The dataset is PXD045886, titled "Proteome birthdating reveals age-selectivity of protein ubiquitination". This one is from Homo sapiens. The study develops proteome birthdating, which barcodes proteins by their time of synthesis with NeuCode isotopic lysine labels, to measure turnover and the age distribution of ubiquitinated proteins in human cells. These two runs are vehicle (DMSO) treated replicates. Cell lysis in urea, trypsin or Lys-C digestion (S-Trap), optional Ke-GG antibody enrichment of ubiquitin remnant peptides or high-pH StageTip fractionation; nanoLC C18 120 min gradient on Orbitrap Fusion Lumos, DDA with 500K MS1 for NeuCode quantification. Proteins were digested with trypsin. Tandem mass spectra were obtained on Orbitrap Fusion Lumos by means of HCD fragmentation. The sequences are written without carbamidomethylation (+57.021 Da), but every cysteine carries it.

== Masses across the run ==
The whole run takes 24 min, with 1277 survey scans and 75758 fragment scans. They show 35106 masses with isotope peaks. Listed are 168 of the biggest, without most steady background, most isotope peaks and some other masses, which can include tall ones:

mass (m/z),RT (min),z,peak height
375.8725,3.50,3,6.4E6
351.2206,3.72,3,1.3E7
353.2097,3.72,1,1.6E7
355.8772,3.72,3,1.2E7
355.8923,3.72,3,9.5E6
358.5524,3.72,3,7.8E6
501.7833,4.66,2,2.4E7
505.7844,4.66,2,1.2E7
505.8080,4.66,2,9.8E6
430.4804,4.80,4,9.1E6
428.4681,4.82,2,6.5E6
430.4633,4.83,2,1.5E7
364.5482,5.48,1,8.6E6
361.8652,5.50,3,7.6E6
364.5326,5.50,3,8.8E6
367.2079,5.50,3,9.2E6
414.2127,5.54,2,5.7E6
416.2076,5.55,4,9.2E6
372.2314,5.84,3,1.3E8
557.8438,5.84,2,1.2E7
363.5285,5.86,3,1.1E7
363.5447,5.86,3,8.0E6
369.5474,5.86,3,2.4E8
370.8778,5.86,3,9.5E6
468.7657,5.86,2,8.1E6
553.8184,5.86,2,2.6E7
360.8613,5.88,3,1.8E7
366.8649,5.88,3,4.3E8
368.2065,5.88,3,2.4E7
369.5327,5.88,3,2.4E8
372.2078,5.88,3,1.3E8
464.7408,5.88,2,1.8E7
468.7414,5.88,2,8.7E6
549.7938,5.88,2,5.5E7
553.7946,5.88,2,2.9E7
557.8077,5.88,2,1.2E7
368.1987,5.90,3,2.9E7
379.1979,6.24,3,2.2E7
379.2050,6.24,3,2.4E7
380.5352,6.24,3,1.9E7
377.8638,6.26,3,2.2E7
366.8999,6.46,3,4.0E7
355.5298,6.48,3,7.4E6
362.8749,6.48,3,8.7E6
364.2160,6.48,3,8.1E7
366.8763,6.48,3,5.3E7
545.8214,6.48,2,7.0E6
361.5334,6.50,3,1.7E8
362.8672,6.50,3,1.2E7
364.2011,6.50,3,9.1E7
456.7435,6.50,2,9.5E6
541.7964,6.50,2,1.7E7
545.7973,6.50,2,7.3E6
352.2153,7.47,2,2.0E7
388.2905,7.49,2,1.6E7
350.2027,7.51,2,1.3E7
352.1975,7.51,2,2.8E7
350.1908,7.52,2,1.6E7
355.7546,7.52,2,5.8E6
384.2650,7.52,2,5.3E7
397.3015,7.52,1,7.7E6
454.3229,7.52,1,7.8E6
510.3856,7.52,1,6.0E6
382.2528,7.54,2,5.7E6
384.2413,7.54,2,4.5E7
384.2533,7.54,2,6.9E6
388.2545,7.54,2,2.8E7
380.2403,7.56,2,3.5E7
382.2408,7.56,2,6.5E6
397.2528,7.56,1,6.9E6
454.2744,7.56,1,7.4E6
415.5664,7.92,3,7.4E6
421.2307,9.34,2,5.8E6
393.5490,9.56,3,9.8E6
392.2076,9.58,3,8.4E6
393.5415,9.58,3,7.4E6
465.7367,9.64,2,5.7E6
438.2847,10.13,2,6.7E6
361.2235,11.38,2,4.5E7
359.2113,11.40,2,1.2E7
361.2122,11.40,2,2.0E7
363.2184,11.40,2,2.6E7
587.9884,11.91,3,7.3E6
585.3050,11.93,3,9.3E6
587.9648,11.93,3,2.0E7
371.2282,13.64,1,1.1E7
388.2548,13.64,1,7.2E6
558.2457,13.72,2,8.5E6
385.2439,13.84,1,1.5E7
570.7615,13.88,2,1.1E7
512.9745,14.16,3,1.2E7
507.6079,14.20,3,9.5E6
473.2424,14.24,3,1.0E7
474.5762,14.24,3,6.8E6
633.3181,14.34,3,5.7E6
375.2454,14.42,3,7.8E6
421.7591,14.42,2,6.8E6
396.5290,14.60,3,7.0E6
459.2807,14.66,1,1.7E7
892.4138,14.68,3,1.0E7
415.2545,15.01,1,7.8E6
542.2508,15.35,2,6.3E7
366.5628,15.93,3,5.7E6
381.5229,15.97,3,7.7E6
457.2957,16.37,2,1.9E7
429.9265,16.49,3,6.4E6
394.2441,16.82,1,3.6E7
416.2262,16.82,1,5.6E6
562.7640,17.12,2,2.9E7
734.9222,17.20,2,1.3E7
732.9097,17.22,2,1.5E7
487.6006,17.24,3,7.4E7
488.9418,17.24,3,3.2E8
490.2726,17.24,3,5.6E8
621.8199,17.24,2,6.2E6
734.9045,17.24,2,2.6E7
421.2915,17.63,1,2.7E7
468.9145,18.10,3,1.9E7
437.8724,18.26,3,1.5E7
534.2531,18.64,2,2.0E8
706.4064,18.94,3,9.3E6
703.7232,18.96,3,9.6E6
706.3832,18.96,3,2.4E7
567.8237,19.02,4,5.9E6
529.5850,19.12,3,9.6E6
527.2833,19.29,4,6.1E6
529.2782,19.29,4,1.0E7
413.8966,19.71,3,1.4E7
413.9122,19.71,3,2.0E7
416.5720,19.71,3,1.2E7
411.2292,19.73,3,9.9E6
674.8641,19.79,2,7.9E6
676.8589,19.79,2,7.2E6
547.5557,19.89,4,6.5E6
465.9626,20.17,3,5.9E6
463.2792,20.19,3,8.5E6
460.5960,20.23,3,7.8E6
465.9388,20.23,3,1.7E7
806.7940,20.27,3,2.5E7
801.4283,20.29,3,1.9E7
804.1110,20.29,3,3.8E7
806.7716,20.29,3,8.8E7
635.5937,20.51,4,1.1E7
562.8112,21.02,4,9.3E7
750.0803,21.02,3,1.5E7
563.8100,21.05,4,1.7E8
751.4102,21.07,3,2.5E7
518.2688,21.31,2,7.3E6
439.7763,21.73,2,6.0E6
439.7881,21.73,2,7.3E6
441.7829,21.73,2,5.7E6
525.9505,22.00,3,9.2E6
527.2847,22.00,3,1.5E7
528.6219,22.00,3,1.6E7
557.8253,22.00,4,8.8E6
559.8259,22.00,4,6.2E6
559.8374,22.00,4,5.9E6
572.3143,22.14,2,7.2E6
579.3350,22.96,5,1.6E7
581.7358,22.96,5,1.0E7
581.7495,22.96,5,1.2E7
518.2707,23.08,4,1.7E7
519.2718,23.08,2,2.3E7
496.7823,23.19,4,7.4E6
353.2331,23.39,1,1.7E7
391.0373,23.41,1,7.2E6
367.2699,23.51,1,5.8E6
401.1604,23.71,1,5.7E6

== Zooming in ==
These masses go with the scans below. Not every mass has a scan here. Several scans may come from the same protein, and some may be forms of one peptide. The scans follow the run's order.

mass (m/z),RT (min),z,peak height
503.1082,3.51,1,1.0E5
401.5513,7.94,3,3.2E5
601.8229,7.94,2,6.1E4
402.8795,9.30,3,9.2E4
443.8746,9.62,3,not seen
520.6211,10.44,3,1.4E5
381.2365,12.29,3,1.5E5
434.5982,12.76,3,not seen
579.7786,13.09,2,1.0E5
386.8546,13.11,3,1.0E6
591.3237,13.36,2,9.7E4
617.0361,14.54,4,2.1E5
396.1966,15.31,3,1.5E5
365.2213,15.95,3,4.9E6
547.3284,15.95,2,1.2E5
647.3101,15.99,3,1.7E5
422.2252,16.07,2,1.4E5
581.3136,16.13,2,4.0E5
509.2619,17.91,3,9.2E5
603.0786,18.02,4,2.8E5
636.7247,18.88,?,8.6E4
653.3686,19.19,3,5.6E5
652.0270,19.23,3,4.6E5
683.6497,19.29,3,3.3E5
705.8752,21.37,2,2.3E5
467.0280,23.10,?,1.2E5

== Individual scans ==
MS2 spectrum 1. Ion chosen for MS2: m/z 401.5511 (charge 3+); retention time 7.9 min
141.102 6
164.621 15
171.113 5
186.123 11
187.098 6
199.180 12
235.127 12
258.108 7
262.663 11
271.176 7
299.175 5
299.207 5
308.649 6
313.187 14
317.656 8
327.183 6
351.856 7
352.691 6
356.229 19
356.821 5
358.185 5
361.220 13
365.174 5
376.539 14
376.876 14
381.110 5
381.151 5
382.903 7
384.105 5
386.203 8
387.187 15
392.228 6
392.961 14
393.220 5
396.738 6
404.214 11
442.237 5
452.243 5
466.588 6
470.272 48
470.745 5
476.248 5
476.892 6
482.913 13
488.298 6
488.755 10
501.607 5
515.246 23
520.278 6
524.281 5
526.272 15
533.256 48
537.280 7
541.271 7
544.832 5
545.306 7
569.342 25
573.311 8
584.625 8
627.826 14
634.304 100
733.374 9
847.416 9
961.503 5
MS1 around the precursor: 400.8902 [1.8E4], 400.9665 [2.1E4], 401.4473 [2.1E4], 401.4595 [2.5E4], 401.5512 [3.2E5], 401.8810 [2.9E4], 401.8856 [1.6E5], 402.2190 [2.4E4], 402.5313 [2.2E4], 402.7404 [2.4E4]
Annotated peaks: y3 +QEK at 404.214 | y4 +E at 533.256 | y5 +T at 634.304 | y5²⁺ at 317.656 | y6 +V at 733.374 | y7 +N at 847.416 | b2 +K[GG]L at 356.229 | b3 +N at 470.272 | b4 +V at 569.342 | y3-H2O at 386.203 | y3-NH3 at 387.187 | y4-H2O at 515.246 | y5-H2O²⁺ at 308.649 | y6-H2O²⁺ at 358.185 | b5-NH3²⁺ at 327.183 | int EQ at 258.108
Match: K[GG]LNVTEQEK (99%)
Protein: Alpha-enolase (ENO1, P06733)

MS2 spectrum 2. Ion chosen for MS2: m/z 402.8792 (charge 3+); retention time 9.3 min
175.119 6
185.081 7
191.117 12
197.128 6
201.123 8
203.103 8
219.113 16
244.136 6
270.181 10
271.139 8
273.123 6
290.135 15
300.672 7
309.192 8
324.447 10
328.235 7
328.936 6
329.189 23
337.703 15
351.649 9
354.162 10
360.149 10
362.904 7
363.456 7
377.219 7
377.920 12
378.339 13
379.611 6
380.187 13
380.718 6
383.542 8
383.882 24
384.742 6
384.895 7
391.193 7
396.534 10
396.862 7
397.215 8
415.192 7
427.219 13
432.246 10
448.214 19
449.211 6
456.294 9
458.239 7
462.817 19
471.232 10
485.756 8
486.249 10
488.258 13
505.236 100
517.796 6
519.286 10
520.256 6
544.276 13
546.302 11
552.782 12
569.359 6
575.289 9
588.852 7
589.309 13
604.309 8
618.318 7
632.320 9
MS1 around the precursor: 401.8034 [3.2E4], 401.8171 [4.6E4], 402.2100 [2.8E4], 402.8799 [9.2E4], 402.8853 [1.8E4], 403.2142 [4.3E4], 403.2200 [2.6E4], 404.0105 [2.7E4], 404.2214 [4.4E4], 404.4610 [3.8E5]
Annotated peaks: y1 +R at 175.119 | y3 +SE at 391.193 | y4 +G at 448.214 | y5 +G at 505.236 | y6 +I at 618.318 | b2 +FA at 219.113 | b4 +QK[GG] at 589.309 | y8-H2O²⁺ at 485.756 | y8-NH3²⁺ at 486.249 | a2 at 191.117
Match: FAQK[GG]IGGSER (99%)
Protein: Cysteine and glycine-rich protein 1 (CSRP1, P21291)

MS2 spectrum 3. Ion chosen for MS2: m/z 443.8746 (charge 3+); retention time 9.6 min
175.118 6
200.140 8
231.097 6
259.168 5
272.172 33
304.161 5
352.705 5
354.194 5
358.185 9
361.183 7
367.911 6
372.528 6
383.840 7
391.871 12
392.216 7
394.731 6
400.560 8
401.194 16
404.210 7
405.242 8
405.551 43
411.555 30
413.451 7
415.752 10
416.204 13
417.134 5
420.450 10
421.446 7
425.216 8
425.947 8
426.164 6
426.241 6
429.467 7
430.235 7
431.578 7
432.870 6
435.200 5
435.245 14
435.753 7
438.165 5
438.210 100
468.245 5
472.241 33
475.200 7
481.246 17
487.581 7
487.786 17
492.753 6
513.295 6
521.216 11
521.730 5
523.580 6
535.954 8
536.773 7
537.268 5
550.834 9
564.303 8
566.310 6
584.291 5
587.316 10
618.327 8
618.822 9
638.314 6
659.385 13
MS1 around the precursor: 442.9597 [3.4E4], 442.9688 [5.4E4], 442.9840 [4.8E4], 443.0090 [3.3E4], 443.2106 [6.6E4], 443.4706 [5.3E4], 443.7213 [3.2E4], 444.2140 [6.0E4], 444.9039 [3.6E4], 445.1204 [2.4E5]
Annotated peaks: no ion series assigned
Match: unidentified

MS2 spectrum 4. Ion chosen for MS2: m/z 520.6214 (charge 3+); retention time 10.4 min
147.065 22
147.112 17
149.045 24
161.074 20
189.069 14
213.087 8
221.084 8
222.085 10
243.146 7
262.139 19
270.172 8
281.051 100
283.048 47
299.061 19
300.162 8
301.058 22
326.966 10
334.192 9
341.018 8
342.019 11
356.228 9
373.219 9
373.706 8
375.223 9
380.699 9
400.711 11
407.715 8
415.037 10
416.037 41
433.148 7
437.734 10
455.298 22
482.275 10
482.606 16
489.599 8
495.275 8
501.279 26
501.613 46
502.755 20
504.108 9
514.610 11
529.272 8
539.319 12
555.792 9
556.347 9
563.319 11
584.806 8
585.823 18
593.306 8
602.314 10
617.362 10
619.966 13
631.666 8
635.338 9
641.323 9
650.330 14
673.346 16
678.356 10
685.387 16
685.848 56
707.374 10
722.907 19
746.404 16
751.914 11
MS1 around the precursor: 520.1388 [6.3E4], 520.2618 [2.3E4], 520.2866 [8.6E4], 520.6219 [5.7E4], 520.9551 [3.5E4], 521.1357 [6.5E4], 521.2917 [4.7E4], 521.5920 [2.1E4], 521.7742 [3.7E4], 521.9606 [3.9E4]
Annotated peaks: y1 +K at 147.112 | y2 +D at 262.139 | y3 +I at 375.223 | y4 +K[GG] at 617.362 | y5 +E at 746.404 | y5²⁺ at 373.706 | y6²⁺ +Q at 437.734 | y9²⁺ +VTE at 602.314 | b3 +KLN at 356.228 | b4 +V at 455.298 | b5 +T at 556.347 | b6 +E at 685.387 | y9-H2O²⁺ at 593.306 | y10-H2O²⁺ at 650.330 | b5-NH3 at 539.319 | b6-H2O²⁺ at 334.192 | parent-NH3³⁺ at 514.610
Match: KLNVTEQEK[GG]IDK at M+1 (99%)
Protein: Alpha-enolase (ENO1, P06733)

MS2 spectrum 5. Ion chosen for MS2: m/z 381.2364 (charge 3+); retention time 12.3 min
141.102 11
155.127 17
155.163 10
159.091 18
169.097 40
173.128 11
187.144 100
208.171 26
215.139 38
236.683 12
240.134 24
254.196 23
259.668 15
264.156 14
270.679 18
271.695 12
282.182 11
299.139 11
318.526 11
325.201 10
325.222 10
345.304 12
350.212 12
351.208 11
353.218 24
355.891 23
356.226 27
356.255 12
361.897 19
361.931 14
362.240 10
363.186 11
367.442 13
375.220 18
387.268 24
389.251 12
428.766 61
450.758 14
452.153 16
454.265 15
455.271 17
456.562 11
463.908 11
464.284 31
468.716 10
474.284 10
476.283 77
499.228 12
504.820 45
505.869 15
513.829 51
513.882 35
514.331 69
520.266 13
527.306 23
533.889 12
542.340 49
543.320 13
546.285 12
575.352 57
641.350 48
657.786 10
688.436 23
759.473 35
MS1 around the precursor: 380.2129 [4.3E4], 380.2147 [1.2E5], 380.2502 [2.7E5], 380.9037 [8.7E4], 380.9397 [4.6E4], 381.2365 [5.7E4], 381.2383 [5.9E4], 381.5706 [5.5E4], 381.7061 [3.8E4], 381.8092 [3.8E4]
Annotated peaks: y2 +K[GG]K at 389.251 | y3 +S at 476.283 | y4 +V at 575.352 | y5 +L at 688.436 | y6 +A at 759.473 | y7²⁺ +P at 428.766 | y8²⁺ +A at 464.284 | b2 +TI at 215.139 | b5 +APA at 454.265 | a2 at 187.144 | int APA at 240.134 | int IAP at 282.182 | int IAPA at 353.218
Match: TIAPALVSK[GG]K (85%) or TIAPALVSKK[GG] (15%)
Protein: Alpha-enolase (ENO1, P06733)

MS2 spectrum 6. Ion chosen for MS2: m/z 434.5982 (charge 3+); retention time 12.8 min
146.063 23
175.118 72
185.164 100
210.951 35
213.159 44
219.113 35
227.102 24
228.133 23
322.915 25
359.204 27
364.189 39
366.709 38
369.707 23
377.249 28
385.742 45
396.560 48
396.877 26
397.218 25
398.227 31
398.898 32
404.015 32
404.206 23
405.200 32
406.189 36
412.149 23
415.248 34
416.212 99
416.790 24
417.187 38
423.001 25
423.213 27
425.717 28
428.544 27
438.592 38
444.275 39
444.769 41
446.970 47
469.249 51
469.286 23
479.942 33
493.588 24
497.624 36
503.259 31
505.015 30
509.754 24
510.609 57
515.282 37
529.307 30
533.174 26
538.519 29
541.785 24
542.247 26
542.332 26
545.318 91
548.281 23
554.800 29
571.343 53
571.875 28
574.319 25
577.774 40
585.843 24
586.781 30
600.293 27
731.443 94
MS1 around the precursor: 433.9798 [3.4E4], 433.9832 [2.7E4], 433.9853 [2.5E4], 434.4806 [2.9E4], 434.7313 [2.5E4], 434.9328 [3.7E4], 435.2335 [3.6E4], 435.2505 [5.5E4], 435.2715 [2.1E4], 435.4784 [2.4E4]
Annotated peaks: y5 at 731.443 | y7²⁺ +GV at 444.275 | y9²⁺ +TT at 545.318 | b2 +LV at 213.159 | b4 +TT at 415.248 | b6 +GV at 571.343 | y10-H2O²⁺ at 585.843 | a2 at 185.164
Match: LVTTGVLKQTK[GG] (70%) or LVTTGVLK[GG]QTK (10%)
Protein: Histone H1.0 (H1-0, P07305), if the peptide is right

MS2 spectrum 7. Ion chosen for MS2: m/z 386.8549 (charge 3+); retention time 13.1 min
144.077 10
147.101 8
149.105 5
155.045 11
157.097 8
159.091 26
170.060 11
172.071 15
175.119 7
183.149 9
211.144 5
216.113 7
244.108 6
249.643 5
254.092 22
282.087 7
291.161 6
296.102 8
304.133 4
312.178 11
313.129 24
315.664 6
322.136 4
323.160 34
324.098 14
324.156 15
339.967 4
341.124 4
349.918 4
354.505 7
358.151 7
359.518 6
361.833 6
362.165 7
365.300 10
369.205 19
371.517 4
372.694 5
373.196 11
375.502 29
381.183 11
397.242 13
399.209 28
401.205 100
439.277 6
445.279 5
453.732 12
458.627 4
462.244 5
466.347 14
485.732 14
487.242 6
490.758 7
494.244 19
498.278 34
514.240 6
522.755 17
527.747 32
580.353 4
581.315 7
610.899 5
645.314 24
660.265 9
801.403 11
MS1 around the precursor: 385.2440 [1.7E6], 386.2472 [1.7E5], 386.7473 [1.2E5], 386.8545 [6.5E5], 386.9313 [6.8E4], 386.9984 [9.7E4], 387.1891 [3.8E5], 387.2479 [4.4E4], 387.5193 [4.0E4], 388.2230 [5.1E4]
Annotated peaks: y1 +R at 175.119 | y2 +H at 312.178 | y3 +S at 399.209 | y4 +V at 498.278 | y4²⁺ at 249.643 | y5 +M[Oxidation] at 645.314 | y5²⁺ at 323.160 | y6²⁺ +V at 372.694 | y7 +G at 801.403 | y7²⁺ at 401.205 | y8²⁺ +W at 494.244 | y9²⁺ +G at 522.755 | b2 +NG at 172.071 | b3 +W at 358.151 | b5 +GV at 514.240 | y5-CH4SO at 581.315 | y5-CH4SO²⁺ at 291.161 | y7-CH4SO²⁺ at 369.205 | y8-CH4SO²⁺ at 462.244 | y8-NH3²⁺ at 485.732 | y9-CH4SO²⁺ at 490.758 | b2-NH3 at 155.045 | b3-NH3 at 341.124 | a2 at 144.077 | int GV at 157.097 | int GW-CO at 216.113 | int GW at 244.108 | int GVM[Oxidation] at 304.133 | imm W at 159.091
Match: NGWGVM[Oxidation]VSHR (99%)
Protein: Alpha-enolase (ENO1, P06733) (or a close relative)

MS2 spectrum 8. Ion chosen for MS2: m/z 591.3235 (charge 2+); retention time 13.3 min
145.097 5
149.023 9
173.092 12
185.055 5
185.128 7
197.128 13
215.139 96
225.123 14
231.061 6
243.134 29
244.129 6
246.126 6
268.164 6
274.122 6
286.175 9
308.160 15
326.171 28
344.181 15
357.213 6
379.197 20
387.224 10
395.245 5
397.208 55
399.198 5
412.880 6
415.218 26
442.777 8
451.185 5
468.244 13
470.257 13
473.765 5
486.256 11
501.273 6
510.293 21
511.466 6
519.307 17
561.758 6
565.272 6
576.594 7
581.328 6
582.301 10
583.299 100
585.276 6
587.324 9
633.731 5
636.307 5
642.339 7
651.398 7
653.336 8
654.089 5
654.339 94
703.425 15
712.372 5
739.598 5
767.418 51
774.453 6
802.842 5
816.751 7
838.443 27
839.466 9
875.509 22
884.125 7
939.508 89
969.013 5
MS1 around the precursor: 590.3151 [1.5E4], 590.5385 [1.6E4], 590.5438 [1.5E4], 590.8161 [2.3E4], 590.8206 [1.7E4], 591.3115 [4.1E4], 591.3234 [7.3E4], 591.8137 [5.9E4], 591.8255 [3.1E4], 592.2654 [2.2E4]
Annotated peaks: y4 at 486.256 | y5 +P at 583.299 | y6 +A at 654.339 | y7 +L at 767.418 | y9 +TA at 939.508 | y9²⁺ at 470.257 | b2 +EI at 243.134 | b3 +T at 344.181 | b4 +A at 415.218 | y4-H2O at 468.244 | y5-CH4SO at 519.307 | y7-CH4SO at 703.425 | y9-CH4SO at 875.509 | b2-H2O at 225.123 | b3-H2O at 326.171 | b4-H2O at 397.208 | b5-H2O at 510.293 | b6-H2O at 581.328 | a2 at 215.139 | a4 at 387.224 | int TA-CO at 145.097 | int TA at 173.092 | int AL at 185.128 | int ITA-H2O at 268.164 | int ITA at 286.175 | int TALA at 357.213
Match: EITALAPSTM[Oxidation]K[Label:2H(4)] (99%)
Protein: Actin, cytoplasmic 2 (ACTG1, P63261) (or a close relative)

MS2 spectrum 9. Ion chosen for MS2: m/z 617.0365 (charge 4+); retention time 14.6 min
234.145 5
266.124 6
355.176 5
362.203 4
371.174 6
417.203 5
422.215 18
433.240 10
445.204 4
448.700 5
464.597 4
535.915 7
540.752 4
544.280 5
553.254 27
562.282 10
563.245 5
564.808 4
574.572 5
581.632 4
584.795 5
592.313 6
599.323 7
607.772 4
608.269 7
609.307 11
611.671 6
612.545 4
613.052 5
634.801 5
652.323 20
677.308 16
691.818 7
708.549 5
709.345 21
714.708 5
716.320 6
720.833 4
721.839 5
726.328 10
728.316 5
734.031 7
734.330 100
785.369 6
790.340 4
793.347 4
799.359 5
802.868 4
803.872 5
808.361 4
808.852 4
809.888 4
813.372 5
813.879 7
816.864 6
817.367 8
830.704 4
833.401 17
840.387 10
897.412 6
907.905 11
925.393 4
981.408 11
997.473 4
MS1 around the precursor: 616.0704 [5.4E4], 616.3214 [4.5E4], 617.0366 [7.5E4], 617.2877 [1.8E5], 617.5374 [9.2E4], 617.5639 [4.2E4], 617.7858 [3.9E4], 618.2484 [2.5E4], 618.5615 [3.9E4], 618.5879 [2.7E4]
Annotated peaks: y2 +SK at 234.145 | y3 +Q at 362.203 | y4 +A at 433.240 | y5 +E at 562.282 | y6 +D at 677.308 | y7 +G at 734.330 | y8 +V at 833.401 | y8²⁺ at 417.203 | y12²⁺ at 720.833 | y14²⁺ +GQ at 813.372 | b2 +HQ at 266.124 | b4 +GV at 422.215 | b5 +M at 553.254 | b6 +V at 652.323 | b7 +G at 709.345 | b7²⁺ at 355.176 | b8 +M at 840.387 | b9 +G at 897.412 | b12²⁺ +QK[GG]D at 691.818 | b14²⁺ +SY at 816.864 | y7-H2O at 716.320 | b13-H2O²⁺ at 726.328 | int K[GG]DS at 445.204 | int K[GG]DSY at 608.269 | y14²⁺ isotope at 813.879 | b14²⁺ isotope at 817.367
Match: HQGVMVGMGQK[GG]DSYVGDEAQSK (99%)
Protein: Actin, cytoplasmic 2 (ACTG1, P63261) (or a close relative)

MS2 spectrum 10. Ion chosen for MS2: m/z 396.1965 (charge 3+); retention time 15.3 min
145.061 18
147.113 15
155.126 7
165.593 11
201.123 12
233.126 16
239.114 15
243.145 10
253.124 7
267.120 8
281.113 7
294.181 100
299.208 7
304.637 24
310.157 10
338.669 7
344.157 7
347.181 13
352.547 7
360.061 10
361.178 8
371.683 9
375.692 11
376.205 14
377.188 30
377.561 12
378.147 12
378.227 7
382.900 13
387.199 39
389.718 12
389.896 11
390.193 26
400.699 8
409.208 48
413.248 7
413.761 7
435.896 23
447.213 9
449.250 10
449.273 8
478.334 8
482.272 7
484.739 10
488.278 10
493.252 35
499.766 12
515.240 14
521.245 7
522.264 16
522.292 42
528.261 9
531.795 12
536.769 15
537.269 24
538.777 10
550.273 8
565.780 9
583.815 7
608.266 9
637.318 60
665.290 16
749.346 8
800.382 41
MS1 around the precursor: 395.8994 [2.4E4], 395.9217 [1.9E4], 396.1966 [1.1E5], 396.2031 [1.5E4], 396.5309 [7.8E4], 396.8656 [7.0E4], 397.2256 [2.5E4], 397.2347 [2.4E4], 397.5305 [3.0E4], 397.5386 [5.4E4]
Annotated peaks: y1 +K at 147.113 | y2 +F at 294.181 | y3 +D at 409.208 | y4 +L at 522.292 | y5 +D at 637.318 | y6 +Y at 800.382 | y6²⁺ at 400.699 | b2 +SG at 145.061 | b3 +K[GG] at 387.199 | b5 +YD at 665.290 | y5-H2O²⁺ at 310.157 | b4-NH3²⁺ at 267.120 | parent-H2O³⁺ at 390.193
Match: SGK[GG]YDLDFK (99%)
Protein: Alpha-enolase (ENO1, P06733)

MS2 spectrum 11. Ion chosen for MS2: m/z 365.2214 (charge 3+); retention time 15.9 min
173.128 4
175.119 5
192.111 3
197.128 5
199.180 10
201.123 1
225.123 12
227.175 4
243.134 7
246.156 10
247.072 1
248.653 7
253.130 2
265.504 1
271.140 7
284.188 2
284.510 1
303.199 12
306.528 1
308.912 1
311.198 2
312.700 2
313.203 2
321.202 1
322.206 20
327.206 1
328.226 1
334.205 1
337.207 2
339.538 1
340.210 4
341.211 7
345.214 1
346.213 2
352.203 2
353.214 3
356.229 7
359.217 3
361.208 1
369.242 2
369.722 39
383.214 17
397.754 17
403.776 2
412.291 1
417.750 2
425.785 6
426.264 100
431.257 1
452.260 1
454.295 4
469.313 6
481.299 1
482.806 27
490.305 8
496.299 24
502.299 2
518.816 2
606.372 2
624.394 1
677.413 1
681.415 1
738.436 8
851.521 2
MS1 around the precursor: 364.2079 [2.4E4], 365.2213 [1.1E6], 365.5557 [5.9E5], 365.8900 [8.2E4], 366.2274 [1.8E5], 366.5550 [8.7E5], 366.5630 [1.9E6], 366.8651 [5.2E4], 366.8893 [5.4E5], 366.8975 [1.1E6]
Annotated peaks: y1 +R at 175.119 | y2 +A at 246.156 | y3 +H at 383.214 | y3²⁺ at 192.111 | y4 +I at 496.299 | y4²⁺ at 248.653 | y5 +K[GG] at 738.436 | y5²⁺ at 369.722 | y6 +L at 851.521 | y6²⁺ at 426.264 | y6³⁺ at 284.510 | y7²⁺ +I at 482.806 | y7³⁺ at 322.206 | b2 +[Acetyl]-SI at 243.134 | y5-NH3²⁺ at 361.208 | y6-NH3²⁺ at 417.750 | b2-H2O at 225.123 | a3 at 328.226 | parent-H2O³⁺ at 359.217 | int IL-CO at 199.180 | int IL at 227.175 | int LK[GG] at 356.229 | int ILK[GG] at 469.313 | int LK[GG]IH at 606.372
Match: [Acetyl]-SILK[GG]IHAR (99%)
Protein: Alpha-enolase (ENO1, P06733)

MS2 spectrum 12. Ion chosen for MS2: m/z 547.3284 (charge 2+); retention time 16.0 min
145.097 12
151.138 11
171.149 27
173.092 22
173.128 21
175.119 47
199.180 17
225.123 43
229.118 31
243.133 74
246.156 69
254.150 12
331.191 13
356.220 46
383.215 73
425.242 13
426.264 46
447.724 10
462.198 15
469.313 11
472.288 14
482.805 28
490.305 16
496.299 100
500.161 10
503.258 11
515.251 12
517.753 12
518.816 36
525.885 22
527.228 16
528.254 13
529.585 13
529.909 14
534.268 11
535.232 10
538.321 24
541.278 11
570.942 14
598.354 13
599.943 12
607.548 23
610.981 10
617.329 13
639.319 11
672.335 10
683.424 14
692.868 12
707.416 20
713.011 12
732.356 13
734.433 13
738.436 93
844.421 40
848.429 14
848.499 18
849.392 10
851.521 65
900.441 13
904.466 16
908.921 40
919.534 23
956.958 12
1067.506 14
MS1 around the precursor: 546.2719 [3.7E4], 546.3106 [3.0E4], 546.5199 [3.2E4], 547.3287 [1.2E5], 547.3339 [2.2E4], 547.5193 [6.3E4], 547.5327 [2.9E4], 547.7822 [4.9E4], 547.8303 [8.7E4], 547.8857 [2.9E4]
Same neutral mass as scan 11, in a different charge state and at about the same time. The peaks in common include scan 11's y1, y2, y3, y4, y5, y6, y6²⁺ and y7²⁺.
Annotated peaks: y1 +R at 175.119 | y2 +A at 246.156 | y3 +H at 383.215 | y4 +I at 496.299 | y5 +K[GG] at 738.436 | y6 +L at 851.521 | y6²⁺ at 426.264 | y7²⁺ +I at 482.805 | b2 +[Acetyl]-SI at 243.133 | b3 +L at 356.220 | b4 +K[GG] at 598.354 | b6 +IH at 848.499 | b7 +A at 919.534 | b2-H2O at 225.123 | parent-H2O²⁺ at 538.321 | int ILK[GG] at 469.313
Match: [Acetyl]-SILK[GG]IHAR (99%)
Protein: Alpha-enolase (ENO1, P06733)

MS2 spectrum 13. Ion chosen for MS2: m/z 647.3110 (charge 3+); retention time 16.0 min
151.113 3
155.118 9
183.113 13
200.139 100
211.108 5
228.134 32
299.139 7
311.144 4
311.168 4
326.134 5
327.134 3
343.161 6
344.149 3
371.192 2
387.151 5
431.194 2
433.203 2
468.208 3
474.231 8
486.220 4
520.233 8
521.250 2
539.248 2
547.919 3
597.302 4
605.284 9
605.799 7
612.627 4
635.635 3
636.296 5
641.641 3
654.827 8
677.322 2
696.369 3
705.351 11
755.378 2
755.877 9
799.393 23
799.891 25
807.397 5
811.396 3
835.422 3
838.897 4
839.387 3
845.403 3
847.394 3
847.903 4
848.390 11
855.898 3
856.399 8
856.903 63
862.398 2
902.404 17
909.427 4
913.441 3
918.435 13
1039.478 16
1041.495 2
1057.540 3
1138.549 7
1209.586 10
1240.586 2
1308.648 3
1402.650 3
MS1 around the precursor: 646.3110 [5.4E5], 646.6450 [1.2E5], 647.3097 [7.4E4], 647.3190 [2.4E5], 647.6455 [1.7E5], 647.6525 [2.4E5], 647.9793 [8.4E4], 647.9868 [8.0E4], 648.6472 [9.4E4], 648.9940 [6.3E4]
Annotated peaks: y2 +CK[Label:2H(4)] at 311.168 | y3 +Y at 474.231 | y6 +EEI at 845.403 | y8 +HG at 1039.478 | y9 +V at 1138.549 | y10 +A at 1209.586 | y11 +V at 1308.648 | y11²⁺ at 654.827 | y12²⁺ +T at 705.351 | y13²⁺ +T at 755.877 | y14²⁺ +S at 799.393 | y15²⁺ +D at 856.903 | y16²⁺ +L at 913.441 | b2 +NL at 228.134 | b3 +D at 343.161 | b13²⁺ at 677.322 | y15-H2O²⁺ at 847.903 | y15-NH3²⁺ at 848.390 | b2-NH3 at 211.108 | b3-NH3 at 326.134 | a2 at 200.139 | parent-NH3³⁺ at 641.641 | y14²⁺ isotope at 799.891
Match: NLDSTTVAVHGEEIYCK[Label:2H(4)] (90%)
Protein: Cysteine and glycine-rich protein 1 (CSRP1, P21291)

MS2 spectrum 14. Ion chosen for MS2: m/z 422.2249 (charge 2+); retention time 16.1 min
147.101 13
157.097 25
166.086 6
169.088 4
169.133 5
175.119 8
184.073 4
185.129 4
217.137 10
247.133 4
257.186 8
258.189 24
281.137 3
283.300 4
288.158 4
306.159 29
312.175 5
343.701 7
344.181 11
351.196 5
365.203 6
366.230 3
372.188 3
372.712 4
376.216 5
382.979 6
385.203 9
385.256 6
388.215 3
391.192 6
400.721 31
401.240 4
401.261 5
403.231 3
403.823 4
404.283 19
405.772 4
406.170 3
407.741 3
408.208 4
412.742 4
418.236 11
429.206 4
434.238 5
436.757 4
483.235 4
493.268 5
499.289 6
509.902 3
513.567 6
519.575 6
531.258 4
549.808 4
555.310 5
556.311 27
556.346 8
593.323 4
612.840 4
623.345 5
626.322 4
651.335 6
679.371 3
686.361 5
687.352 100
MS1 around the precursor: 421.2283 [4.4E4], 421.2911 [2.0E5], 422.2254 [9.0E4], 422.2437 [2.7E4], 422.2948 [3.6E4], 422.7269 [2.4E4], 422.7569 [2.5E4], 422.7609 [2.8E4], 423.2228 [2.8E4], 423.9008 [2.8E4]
Annotated peaks: no ion series assigned
Match: none found

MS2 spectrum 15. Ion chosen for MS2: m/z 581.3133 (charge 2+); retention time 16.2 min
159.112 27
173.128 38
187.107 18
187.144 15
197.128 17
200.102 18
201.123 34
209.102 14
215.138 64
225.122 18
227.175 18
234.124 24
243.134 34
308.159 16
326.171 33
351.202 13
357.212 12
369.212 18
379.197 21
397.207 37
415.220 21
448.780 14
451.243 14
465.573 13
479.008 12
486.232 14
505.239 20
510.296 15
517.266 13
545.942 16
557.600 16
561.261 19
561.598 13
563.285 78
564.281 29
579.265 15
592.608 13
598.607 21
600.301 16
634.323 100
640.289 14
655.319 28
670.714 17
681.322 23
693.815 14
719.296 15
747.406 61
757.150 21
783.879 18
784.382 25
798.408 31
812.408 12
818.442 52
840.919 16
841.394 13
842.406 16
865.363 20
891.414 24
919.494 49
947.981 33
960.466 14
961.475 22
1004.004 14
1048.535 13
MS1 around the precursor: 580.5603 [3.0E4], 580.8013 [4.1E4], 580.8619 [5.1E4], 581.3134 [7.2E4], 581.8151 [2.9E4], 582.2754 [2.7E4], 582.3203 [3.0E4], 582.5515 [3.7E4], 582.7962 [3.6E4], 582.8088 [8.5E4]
Relative to scan 8, the neutral mass is about 20.02 Da lighter. Shared peaks include that scan's b2 and b4. Moved by the same mass: that scan's y5 to 563.285, y6 to 634.323, y7 to 747.406, y9 to 919.494.
Annotated peaks: y3 +TMK at 379.197 | y5 +PS at 563.285 | y6 +A at 634.323 | y7 +L at 747.406 | y8 +A at 818.442 | y9 +T at 919.494 | b2 +EI at 243.134 | b4 +TA at 415.220 | y9-H2O²⁺ at 451.243 | b2-H2O at 225.122 | b3-H2O at 326.171 | b4-H2O at 397.207 | b5-H2O at 510.296 | a2 at 215.138 | int TALA at 357.212 | int LAPS at 369.212
Match: EITALAPSTMK (99%)
Protein: Actin, cytoplasmic 2 (ACTG1, P63261) (or a close relative)

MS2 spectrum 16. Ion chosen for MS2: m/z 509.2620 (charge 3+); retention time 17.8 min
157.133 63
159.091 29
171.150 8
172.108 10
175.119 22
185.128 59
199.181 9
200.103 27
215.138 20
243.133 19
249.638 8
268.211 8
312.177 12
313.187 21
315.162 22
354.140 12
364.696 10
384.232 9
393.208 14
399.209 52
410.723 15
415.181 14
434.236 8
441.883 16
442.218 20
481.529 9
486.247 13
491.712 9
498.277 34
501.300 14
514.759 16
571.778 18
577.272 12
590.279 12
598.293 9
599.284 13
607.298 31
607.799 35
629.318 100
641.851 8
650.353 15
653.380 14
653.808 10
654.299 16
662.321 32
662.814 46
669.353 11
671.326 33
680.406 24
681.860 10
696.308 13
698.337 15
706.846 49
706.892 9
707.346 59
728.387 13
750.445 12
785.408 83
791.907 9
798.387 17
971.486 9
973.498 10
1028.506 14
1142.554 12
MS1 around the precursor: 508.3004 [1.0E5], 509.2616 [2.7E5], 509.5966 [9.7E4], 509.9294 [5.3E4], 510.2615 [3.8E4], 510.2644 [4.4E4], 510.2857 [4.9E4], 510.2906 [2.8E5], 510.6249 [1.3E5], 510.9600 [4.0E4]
Against scan 7, the neutral mass is about 367.22 Da heavier. Recurring here: that scan's y1, y2, y3 and y4.
Annotated peaks: y1 +R at 175.119 | y2 +H at 312.177 | y3 +S at 399.209 | y4 +V at 498.277 | y5 +M at 629.318 | y5²⁺ at 315.162 | y6 +V at 728.387 | y6²⁺ at 364.696 | y7 +G at 785.408 | y7²⁺ at 393.208 | y8 +W at 971.486 | y8²⁺ at 486.247 | y9²⁺ +G at 514.759 | y10 +N at 1142.554 | y10²⁺ at 571.778 | y11²⁺ +A at 607.298 | y12²⁺ +Q at 671.326 | y13²⁺ +A at 706.846 | b2 +LA at 185.128 | b3 +Q at 313.187 | b8 at 798.387 | y11-H2O²⁺ at 598.293 | y12-H2O²⁺ at 662.321 | y12-NH3²⁺ at 662.814 | y13-NH3²⁺ at 698.337 | a2 at 157.133 | int AQ-CO at 172.108 | int AQ at 200.103 | imm W at 159.091 | y11²⁺ isotope at 607.799 | y13²⁺ isotope at 707.346
Match: LAQANGWGVMVSHR (99%)
Protein: Alpha-enolase (ENO1, P06733)

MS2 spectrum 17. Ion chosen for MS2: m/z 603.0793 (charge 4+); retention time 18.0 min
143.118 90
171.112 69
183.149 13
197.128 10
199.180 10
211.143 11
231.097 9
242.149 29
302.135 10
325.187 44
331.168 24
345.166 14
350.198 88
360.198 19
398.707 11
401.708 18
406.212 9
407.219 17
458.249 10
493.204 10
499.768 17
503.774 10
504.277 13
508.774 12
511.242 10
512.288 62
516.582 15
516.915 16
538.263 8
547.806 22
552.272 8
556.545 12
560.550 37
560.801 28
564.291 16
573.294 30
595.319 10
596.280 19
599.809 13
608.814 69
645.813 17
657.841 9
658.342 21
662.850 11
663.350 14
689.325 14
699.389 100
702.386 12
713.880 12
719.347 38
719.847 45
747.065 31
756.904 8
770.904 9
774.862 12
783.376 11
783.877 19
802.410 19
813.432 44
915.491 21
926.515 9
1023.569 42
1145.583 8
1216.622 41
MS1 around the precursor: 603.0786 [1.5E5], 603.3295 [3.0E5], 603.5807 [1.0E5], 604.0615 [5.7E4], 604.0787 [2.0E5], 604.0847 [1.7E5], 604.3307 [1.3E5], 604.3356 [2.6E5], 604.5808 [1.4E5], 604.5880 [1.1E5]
Annotated peaks: y3 +ANR at 360.198 | y5 +PK[GG] at 699.389 | y5²⁺ at 350.198 | y6 +N at 813.432 | y6²⁺ at 407.219 | y7 +L at 926.515 | y8 +P at 1023.569 | y8²⁺ at 512.288 | y9²⁺ +A at 547.806 | y11²⁺ +TE at 662.850 | y19³⁺ at 747.065 | y19⁴⁺ at 560.550 | b2 +VA at 171.112 | b12²⁺ at 658.342 | y6-NH3²⁺ at 398.707 | y8-NH3²⁺ at 503.774 | a2 at 143.118 | int PL-CO at 183.149 | int PV at 197.128 | int PL at 211.143 | int TE at 231.097 | int TEA at 302.135 | int PLN at 325.187 | int PEEH at 493.204 | int PEEHPV at 689.325 | y19⁴⁺ isotope at 560.801 | y11²⁺ isotope at 663.350
Match: VAPEEHPVLLTEAPLNPK[GG]ANR (90%)
Protein: Actin, cytoplasmic 2 (ACTG1, P63261) (or a close relative)

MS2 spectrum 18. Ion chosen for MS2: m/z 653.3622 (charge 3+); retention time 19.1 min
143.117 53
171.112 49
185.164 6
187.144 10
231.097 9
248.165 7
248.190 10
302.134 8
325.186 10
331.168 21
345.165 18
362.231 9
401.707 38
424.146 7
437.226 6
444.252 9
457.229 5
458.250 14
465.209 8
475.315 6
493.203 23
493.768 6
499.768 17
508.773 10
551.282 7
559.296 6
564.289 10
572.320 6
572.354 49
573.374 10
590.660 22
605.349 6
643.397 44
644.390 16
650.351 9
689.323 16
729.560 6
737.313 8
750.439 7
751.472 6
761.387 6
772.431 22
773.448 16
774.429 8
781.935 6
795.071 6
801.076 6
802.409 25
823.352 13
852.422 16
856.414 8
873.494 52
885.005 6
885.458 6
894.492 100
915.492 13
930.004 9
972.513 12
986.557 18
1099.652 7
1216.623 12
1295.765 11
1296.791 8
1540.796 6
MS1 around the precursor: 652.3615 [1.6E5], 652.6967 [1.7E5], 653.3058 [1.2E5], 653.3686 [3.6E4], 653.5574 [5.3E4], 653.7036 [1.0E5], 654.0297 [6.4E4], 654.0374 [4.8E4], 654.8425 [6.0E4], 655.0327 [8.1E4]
Annotated peaks: y2 +PK[Label:2H(4)] at 248.190 | y3 +N at 362.231 | y4 +L at 475.315 | y6 +AP at 643.397 | y8 +TE at 873.494 | y9 +L at 986.557 | y10 +L at 1099.652 | y12 +PV at 1295.765 | y16²⁺ at 894.492 | y17²⁺ +A at 930.004 | b2 +VA at 171.112 | b9 at 972.513 | y14-H2O²⁺ at 772.431 | a2 at 143.117 | int TEA at 302.134 | int PLN at 325.186 | int PEEH at 493.203 | int PEEHPV at 689.323
Match: VAPEEHPVLLTEAPLNPK[Label:2H(4)] (90%)
Protein: Actin, cytoplasmic 2 (ACTG1, P63261) (or a close relative)

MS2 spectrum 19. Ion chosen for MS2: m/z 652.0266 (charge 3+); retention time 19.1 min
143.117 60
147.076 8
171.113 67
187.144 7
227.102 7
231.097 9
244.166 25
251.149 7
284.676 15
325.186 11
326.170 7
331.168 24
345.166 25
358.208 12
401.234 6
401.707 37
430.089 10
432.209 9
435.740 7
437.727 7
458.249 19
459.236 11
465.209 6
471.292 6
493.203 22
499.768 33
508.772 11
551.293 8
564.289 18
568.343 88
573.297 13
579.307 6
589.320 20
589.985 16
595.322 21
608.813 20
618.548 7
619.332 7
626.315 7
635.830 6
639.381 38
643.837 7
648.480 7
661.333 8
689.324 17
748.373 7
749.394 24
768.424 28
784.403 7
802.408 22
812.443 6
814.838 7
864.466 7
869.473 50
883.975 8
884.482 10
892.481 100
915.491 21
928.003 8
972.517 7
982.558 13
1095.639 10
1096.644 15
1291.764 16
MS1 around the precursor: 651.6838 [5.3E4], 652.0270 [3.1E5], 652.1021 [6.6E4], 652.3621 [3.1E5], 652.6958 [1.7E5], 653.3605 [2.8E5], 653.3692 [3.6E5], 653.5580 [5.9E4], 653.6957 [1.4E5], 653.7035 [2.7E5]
Compared with scan 18, the neutral mass is about 4.01 Da lighter. Recurring here: that scan's b2 and b9. Moved by the same mass: scan 18's y6 to 639.381, y8 to 869.473, y9 to 982.558, y10 to 1095.639, y12 to 1291.764.
Annotated peaks: y2 +PK at 244.166 | y3 +N at 358.208 | y4 +L at 471.292 | y5 +P at 568.343 | y5²⁺ at 284.676 | y6 +A at 639.381 | y7 +E at 768.424 | y8 +T at 869.473 | y9 +L at 982.558 | y10 +L at 1095.639 | y12 +PV at 1291.764 | y16²⁺ at 892.481 | y16³⁺ at 595.322 | y17²⁺ +A at 928.003 | b2 +VA at 171.113 | b9 at 972.517 | y16-NH3²⁺ at 883.975 | a2 at 143.117 | int PE at 227.102 | int TE at 231.097 | int PLN at 325.186 | int PEEH at 493.203 | int PEEHPV at 689.324 | y16-NH3²⁺ isotope at 884.482
Match: VAPEEHPVLLTEAPLNPK (98%)
Protein: Actin, cytoplasmic 2 (ACTG1, P63261) (or a close relative)

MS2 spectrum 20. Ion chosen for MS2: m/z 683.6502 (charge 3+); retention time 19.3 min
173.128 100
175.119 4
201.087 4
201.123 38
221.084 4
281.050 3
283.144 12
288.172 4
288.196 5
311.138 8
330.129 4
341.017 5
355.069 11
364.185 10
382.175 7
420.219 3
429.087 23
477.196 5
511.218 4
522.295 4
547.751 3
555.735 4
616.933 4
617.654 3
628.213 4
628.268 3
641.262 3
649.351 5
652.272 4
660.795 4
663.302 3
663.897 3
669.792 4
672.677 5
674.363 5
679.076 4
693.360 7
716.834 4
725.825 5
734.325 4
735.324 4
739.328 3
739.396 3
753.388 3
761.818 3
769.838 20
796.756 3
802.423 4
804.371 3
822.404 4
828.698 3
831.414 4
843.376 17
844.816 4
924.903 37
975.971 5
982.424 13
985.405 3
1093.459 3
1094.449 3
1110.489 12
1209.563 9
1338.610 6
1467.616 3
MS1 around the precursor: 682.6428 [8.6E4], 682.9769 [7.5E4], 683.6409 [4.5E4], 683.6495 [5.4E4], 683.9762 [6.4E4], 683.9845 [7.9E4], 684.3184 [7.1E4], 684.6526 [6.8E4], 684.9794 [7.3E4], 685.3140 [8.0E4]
Annotated peaks: y2 +HK[Label:2H(4)] at 288.196 | y4 +SF at 522.295 | y6 +GN at 693.360 | y7 +E at 822.404 | y8 +C at 982.424 | y9 +Q at 1110.489 | y10 +V at 1209.563 | y11 +E at 1338.610 | y12²⁺ +E at 734.325 | y13²⁺ +A at 769.838 | y14²⁺ +F at 843.376 | y15²⁺ +Y at 924.903 | b2 +TV at 201.123 | b3 +Y at 364.185 | y9-NH3 at 1093.459 | y11-H2O²⁺ at 660.795 | a2 at 173.128 | int AE at 201.087 | int YF-CO at 283.144 | int YF at 311.138 | int AEE at 330.129 | int YFA at 382.175 | int FAEE at 477.196 | int YFAE at 511.218
Match: TVYFAEEVQCEGNSFHK[Label:2H(4)] (99%)
Protein: Cysteine and glycine-rich protein 1 (CSRP1, P21291)

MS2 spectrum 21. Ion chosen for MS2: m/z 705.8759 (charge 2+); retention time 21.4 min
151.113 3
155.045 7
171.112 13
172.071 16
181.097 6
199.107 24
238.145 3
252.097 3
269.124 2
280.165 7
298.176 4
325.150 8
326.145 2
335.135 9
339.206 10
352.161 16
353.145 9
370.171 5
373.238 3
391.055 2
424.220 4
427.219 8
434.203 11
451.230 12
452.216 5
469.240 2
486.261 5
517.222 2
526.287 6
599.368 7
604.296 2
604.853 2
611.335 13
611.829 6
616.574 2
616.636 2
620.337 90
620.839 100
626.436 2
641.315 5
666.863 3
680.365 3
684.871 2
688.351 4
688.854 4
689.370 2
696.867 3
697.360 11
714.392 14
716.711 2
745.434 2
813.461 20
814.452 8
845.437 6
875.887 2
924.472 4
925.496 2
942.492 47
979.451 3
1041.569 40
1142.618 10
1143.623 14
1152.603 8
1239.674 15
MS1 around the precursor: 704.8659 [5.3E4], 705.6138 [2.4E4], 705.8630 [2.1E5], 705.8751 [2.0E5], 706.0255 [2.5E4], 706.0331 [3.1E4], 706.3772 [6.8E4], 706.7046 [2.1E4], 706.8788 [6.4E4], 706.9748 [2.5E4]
Annotated peaks: y5 at 599.368 | y6 +D at 714.392 | y7 +V at 813.461 | y8 +E at 942.492 | y9 +V at 1041.569 | y10 +T at 1142.618 | y11 +P at 1239.674 | y11²⁺ at 620.337 | b2 +GN at 172.071 | b3 +P at 269.124 | b4 +T at 370.171 | b5 +V at 469.240 | b7 +EV at 697.360 | y11-H2O²⁺ at 611.335 | y11-NH3²⁺ at 611.829 | b2-NH3 at 155.045 | b3-NH3 at 252.097 | b4-H2O at 352.161 | b4-NH3 at 353.145 | b5-H2O at 451.230 | b5-NH3 at 452.216 | parent-H2O²⁺ at 696.867 | int PT-CO at 171.112 | int PT-H2O at 181.097 | int PT at 199.107 | int PTV-H2O at 280.165 | int PTV at 298.176 | int PTVE at 427.219 | int PTVEV at 526.287 | int PTVEVD at 641.315 | y11²⁺ isotope at 620.839 | y10 isotope at 1143.623
Match: GNPTVEVDLFTSK[Label:2H(4)] (99%)
Protein: Alpha-enolase (ENO1, P06733)

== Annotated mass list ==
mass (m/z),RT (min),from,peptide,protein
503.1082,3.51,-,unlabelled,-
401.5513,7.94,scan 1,K[GG]LNVTEQEK,ENO1
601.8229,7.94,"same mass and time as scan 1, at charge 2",K[GG]LNVTEQEK,ENO1
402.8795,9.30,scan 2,FAQK[GG]IGGSER,CSRP1
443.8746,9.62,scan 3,unlabelled,-
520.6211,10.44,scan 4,KLNVTEQEK[GG]IDK at M+1,ENO1
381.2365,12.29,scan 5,TIAPALVSK[GG]K (site uncertain),ENO1
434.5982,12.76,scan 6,LVTTGVLKQTK[GG] (uncertain),"H1-0, if the peptide is right"
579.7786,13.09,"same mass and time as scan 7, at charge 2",NGWGVM[Oxidation]VSHR,ENO1 (or a close relative)
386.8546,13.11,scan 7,NGWGVM[Oxidation]VSHR,ENO1 (or a close relative)
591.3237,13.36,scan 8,EITALAPSTM[Oxidation]K[Label:2H(4)],ACTG1 (or a close relative)
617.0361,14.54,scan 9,HQGVMVGMGQK[GG]DSYVGDEAQSK,ACTG1 (or a close relative)
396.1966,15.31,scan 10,SGK[GG]YDLDFK,ENO1
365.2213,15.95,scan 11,[Acetyl]-SILK[GG]IHAR,ENO1
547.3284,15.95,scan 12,[Acetyl]-SILK[GG]IHAR,ENO1
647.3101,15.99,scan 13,NLDSTTVAVHGEEIYCK[Label:2H(4)],CSRP1
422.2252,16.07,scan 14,unlabelled,-
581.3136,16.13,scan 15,EITALAPSTMK,ACTG1 (or a close relative)
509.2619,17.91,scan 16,LAQANGWGVMVSHR,ENO1
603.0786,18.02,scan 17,VAPEEHPVLLTEAPLNPK[GG]ANR,ACTG1 (or a close relative)
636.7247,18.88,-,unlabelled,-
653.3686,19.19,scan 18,VAPEEHPVLLTEAPLNPK[Label:2H(4)],ACTG1 (or a close relative)
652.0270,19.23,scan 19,VAPEEHPVLLTEAPLNPK,ACTG1 (or a close relative)
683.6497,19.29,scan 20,TVYFAEEVQCEGNSFHK[Label:2H(4)],CSRP1
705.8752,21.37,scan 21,GNPTVEVDLFTSK[Label:2H(4)],ENO1
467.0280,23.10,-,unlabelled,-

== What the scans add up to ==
- Scans 1, 4, 5, 7, 10, 11, 12, 16 and 21: 8 peptides of Alpha-enolase (ENO1, P06733). These scans cover residues 2-9, 16-28, 72-92, 254-262 and 359-372 of its 434 residues. 1 of the peptides could also come from a close relative.
- Scans 2, 13 and 20: 3 peptides of Cysteine and glycine-rich protein 1 (CSRP1, P21291). These scans cover residues 16-32, 43-59 and 109-118 of its 193 residues.
- Scans 8, 9, 15, 17, 18 and 19: 4 peptides of Actin, cytoplasmic 2 (ACTG1, P63261). These scans cover residues 40-61, 96-116 and 316-326 of its 375 residues. Each could also come from a close relative.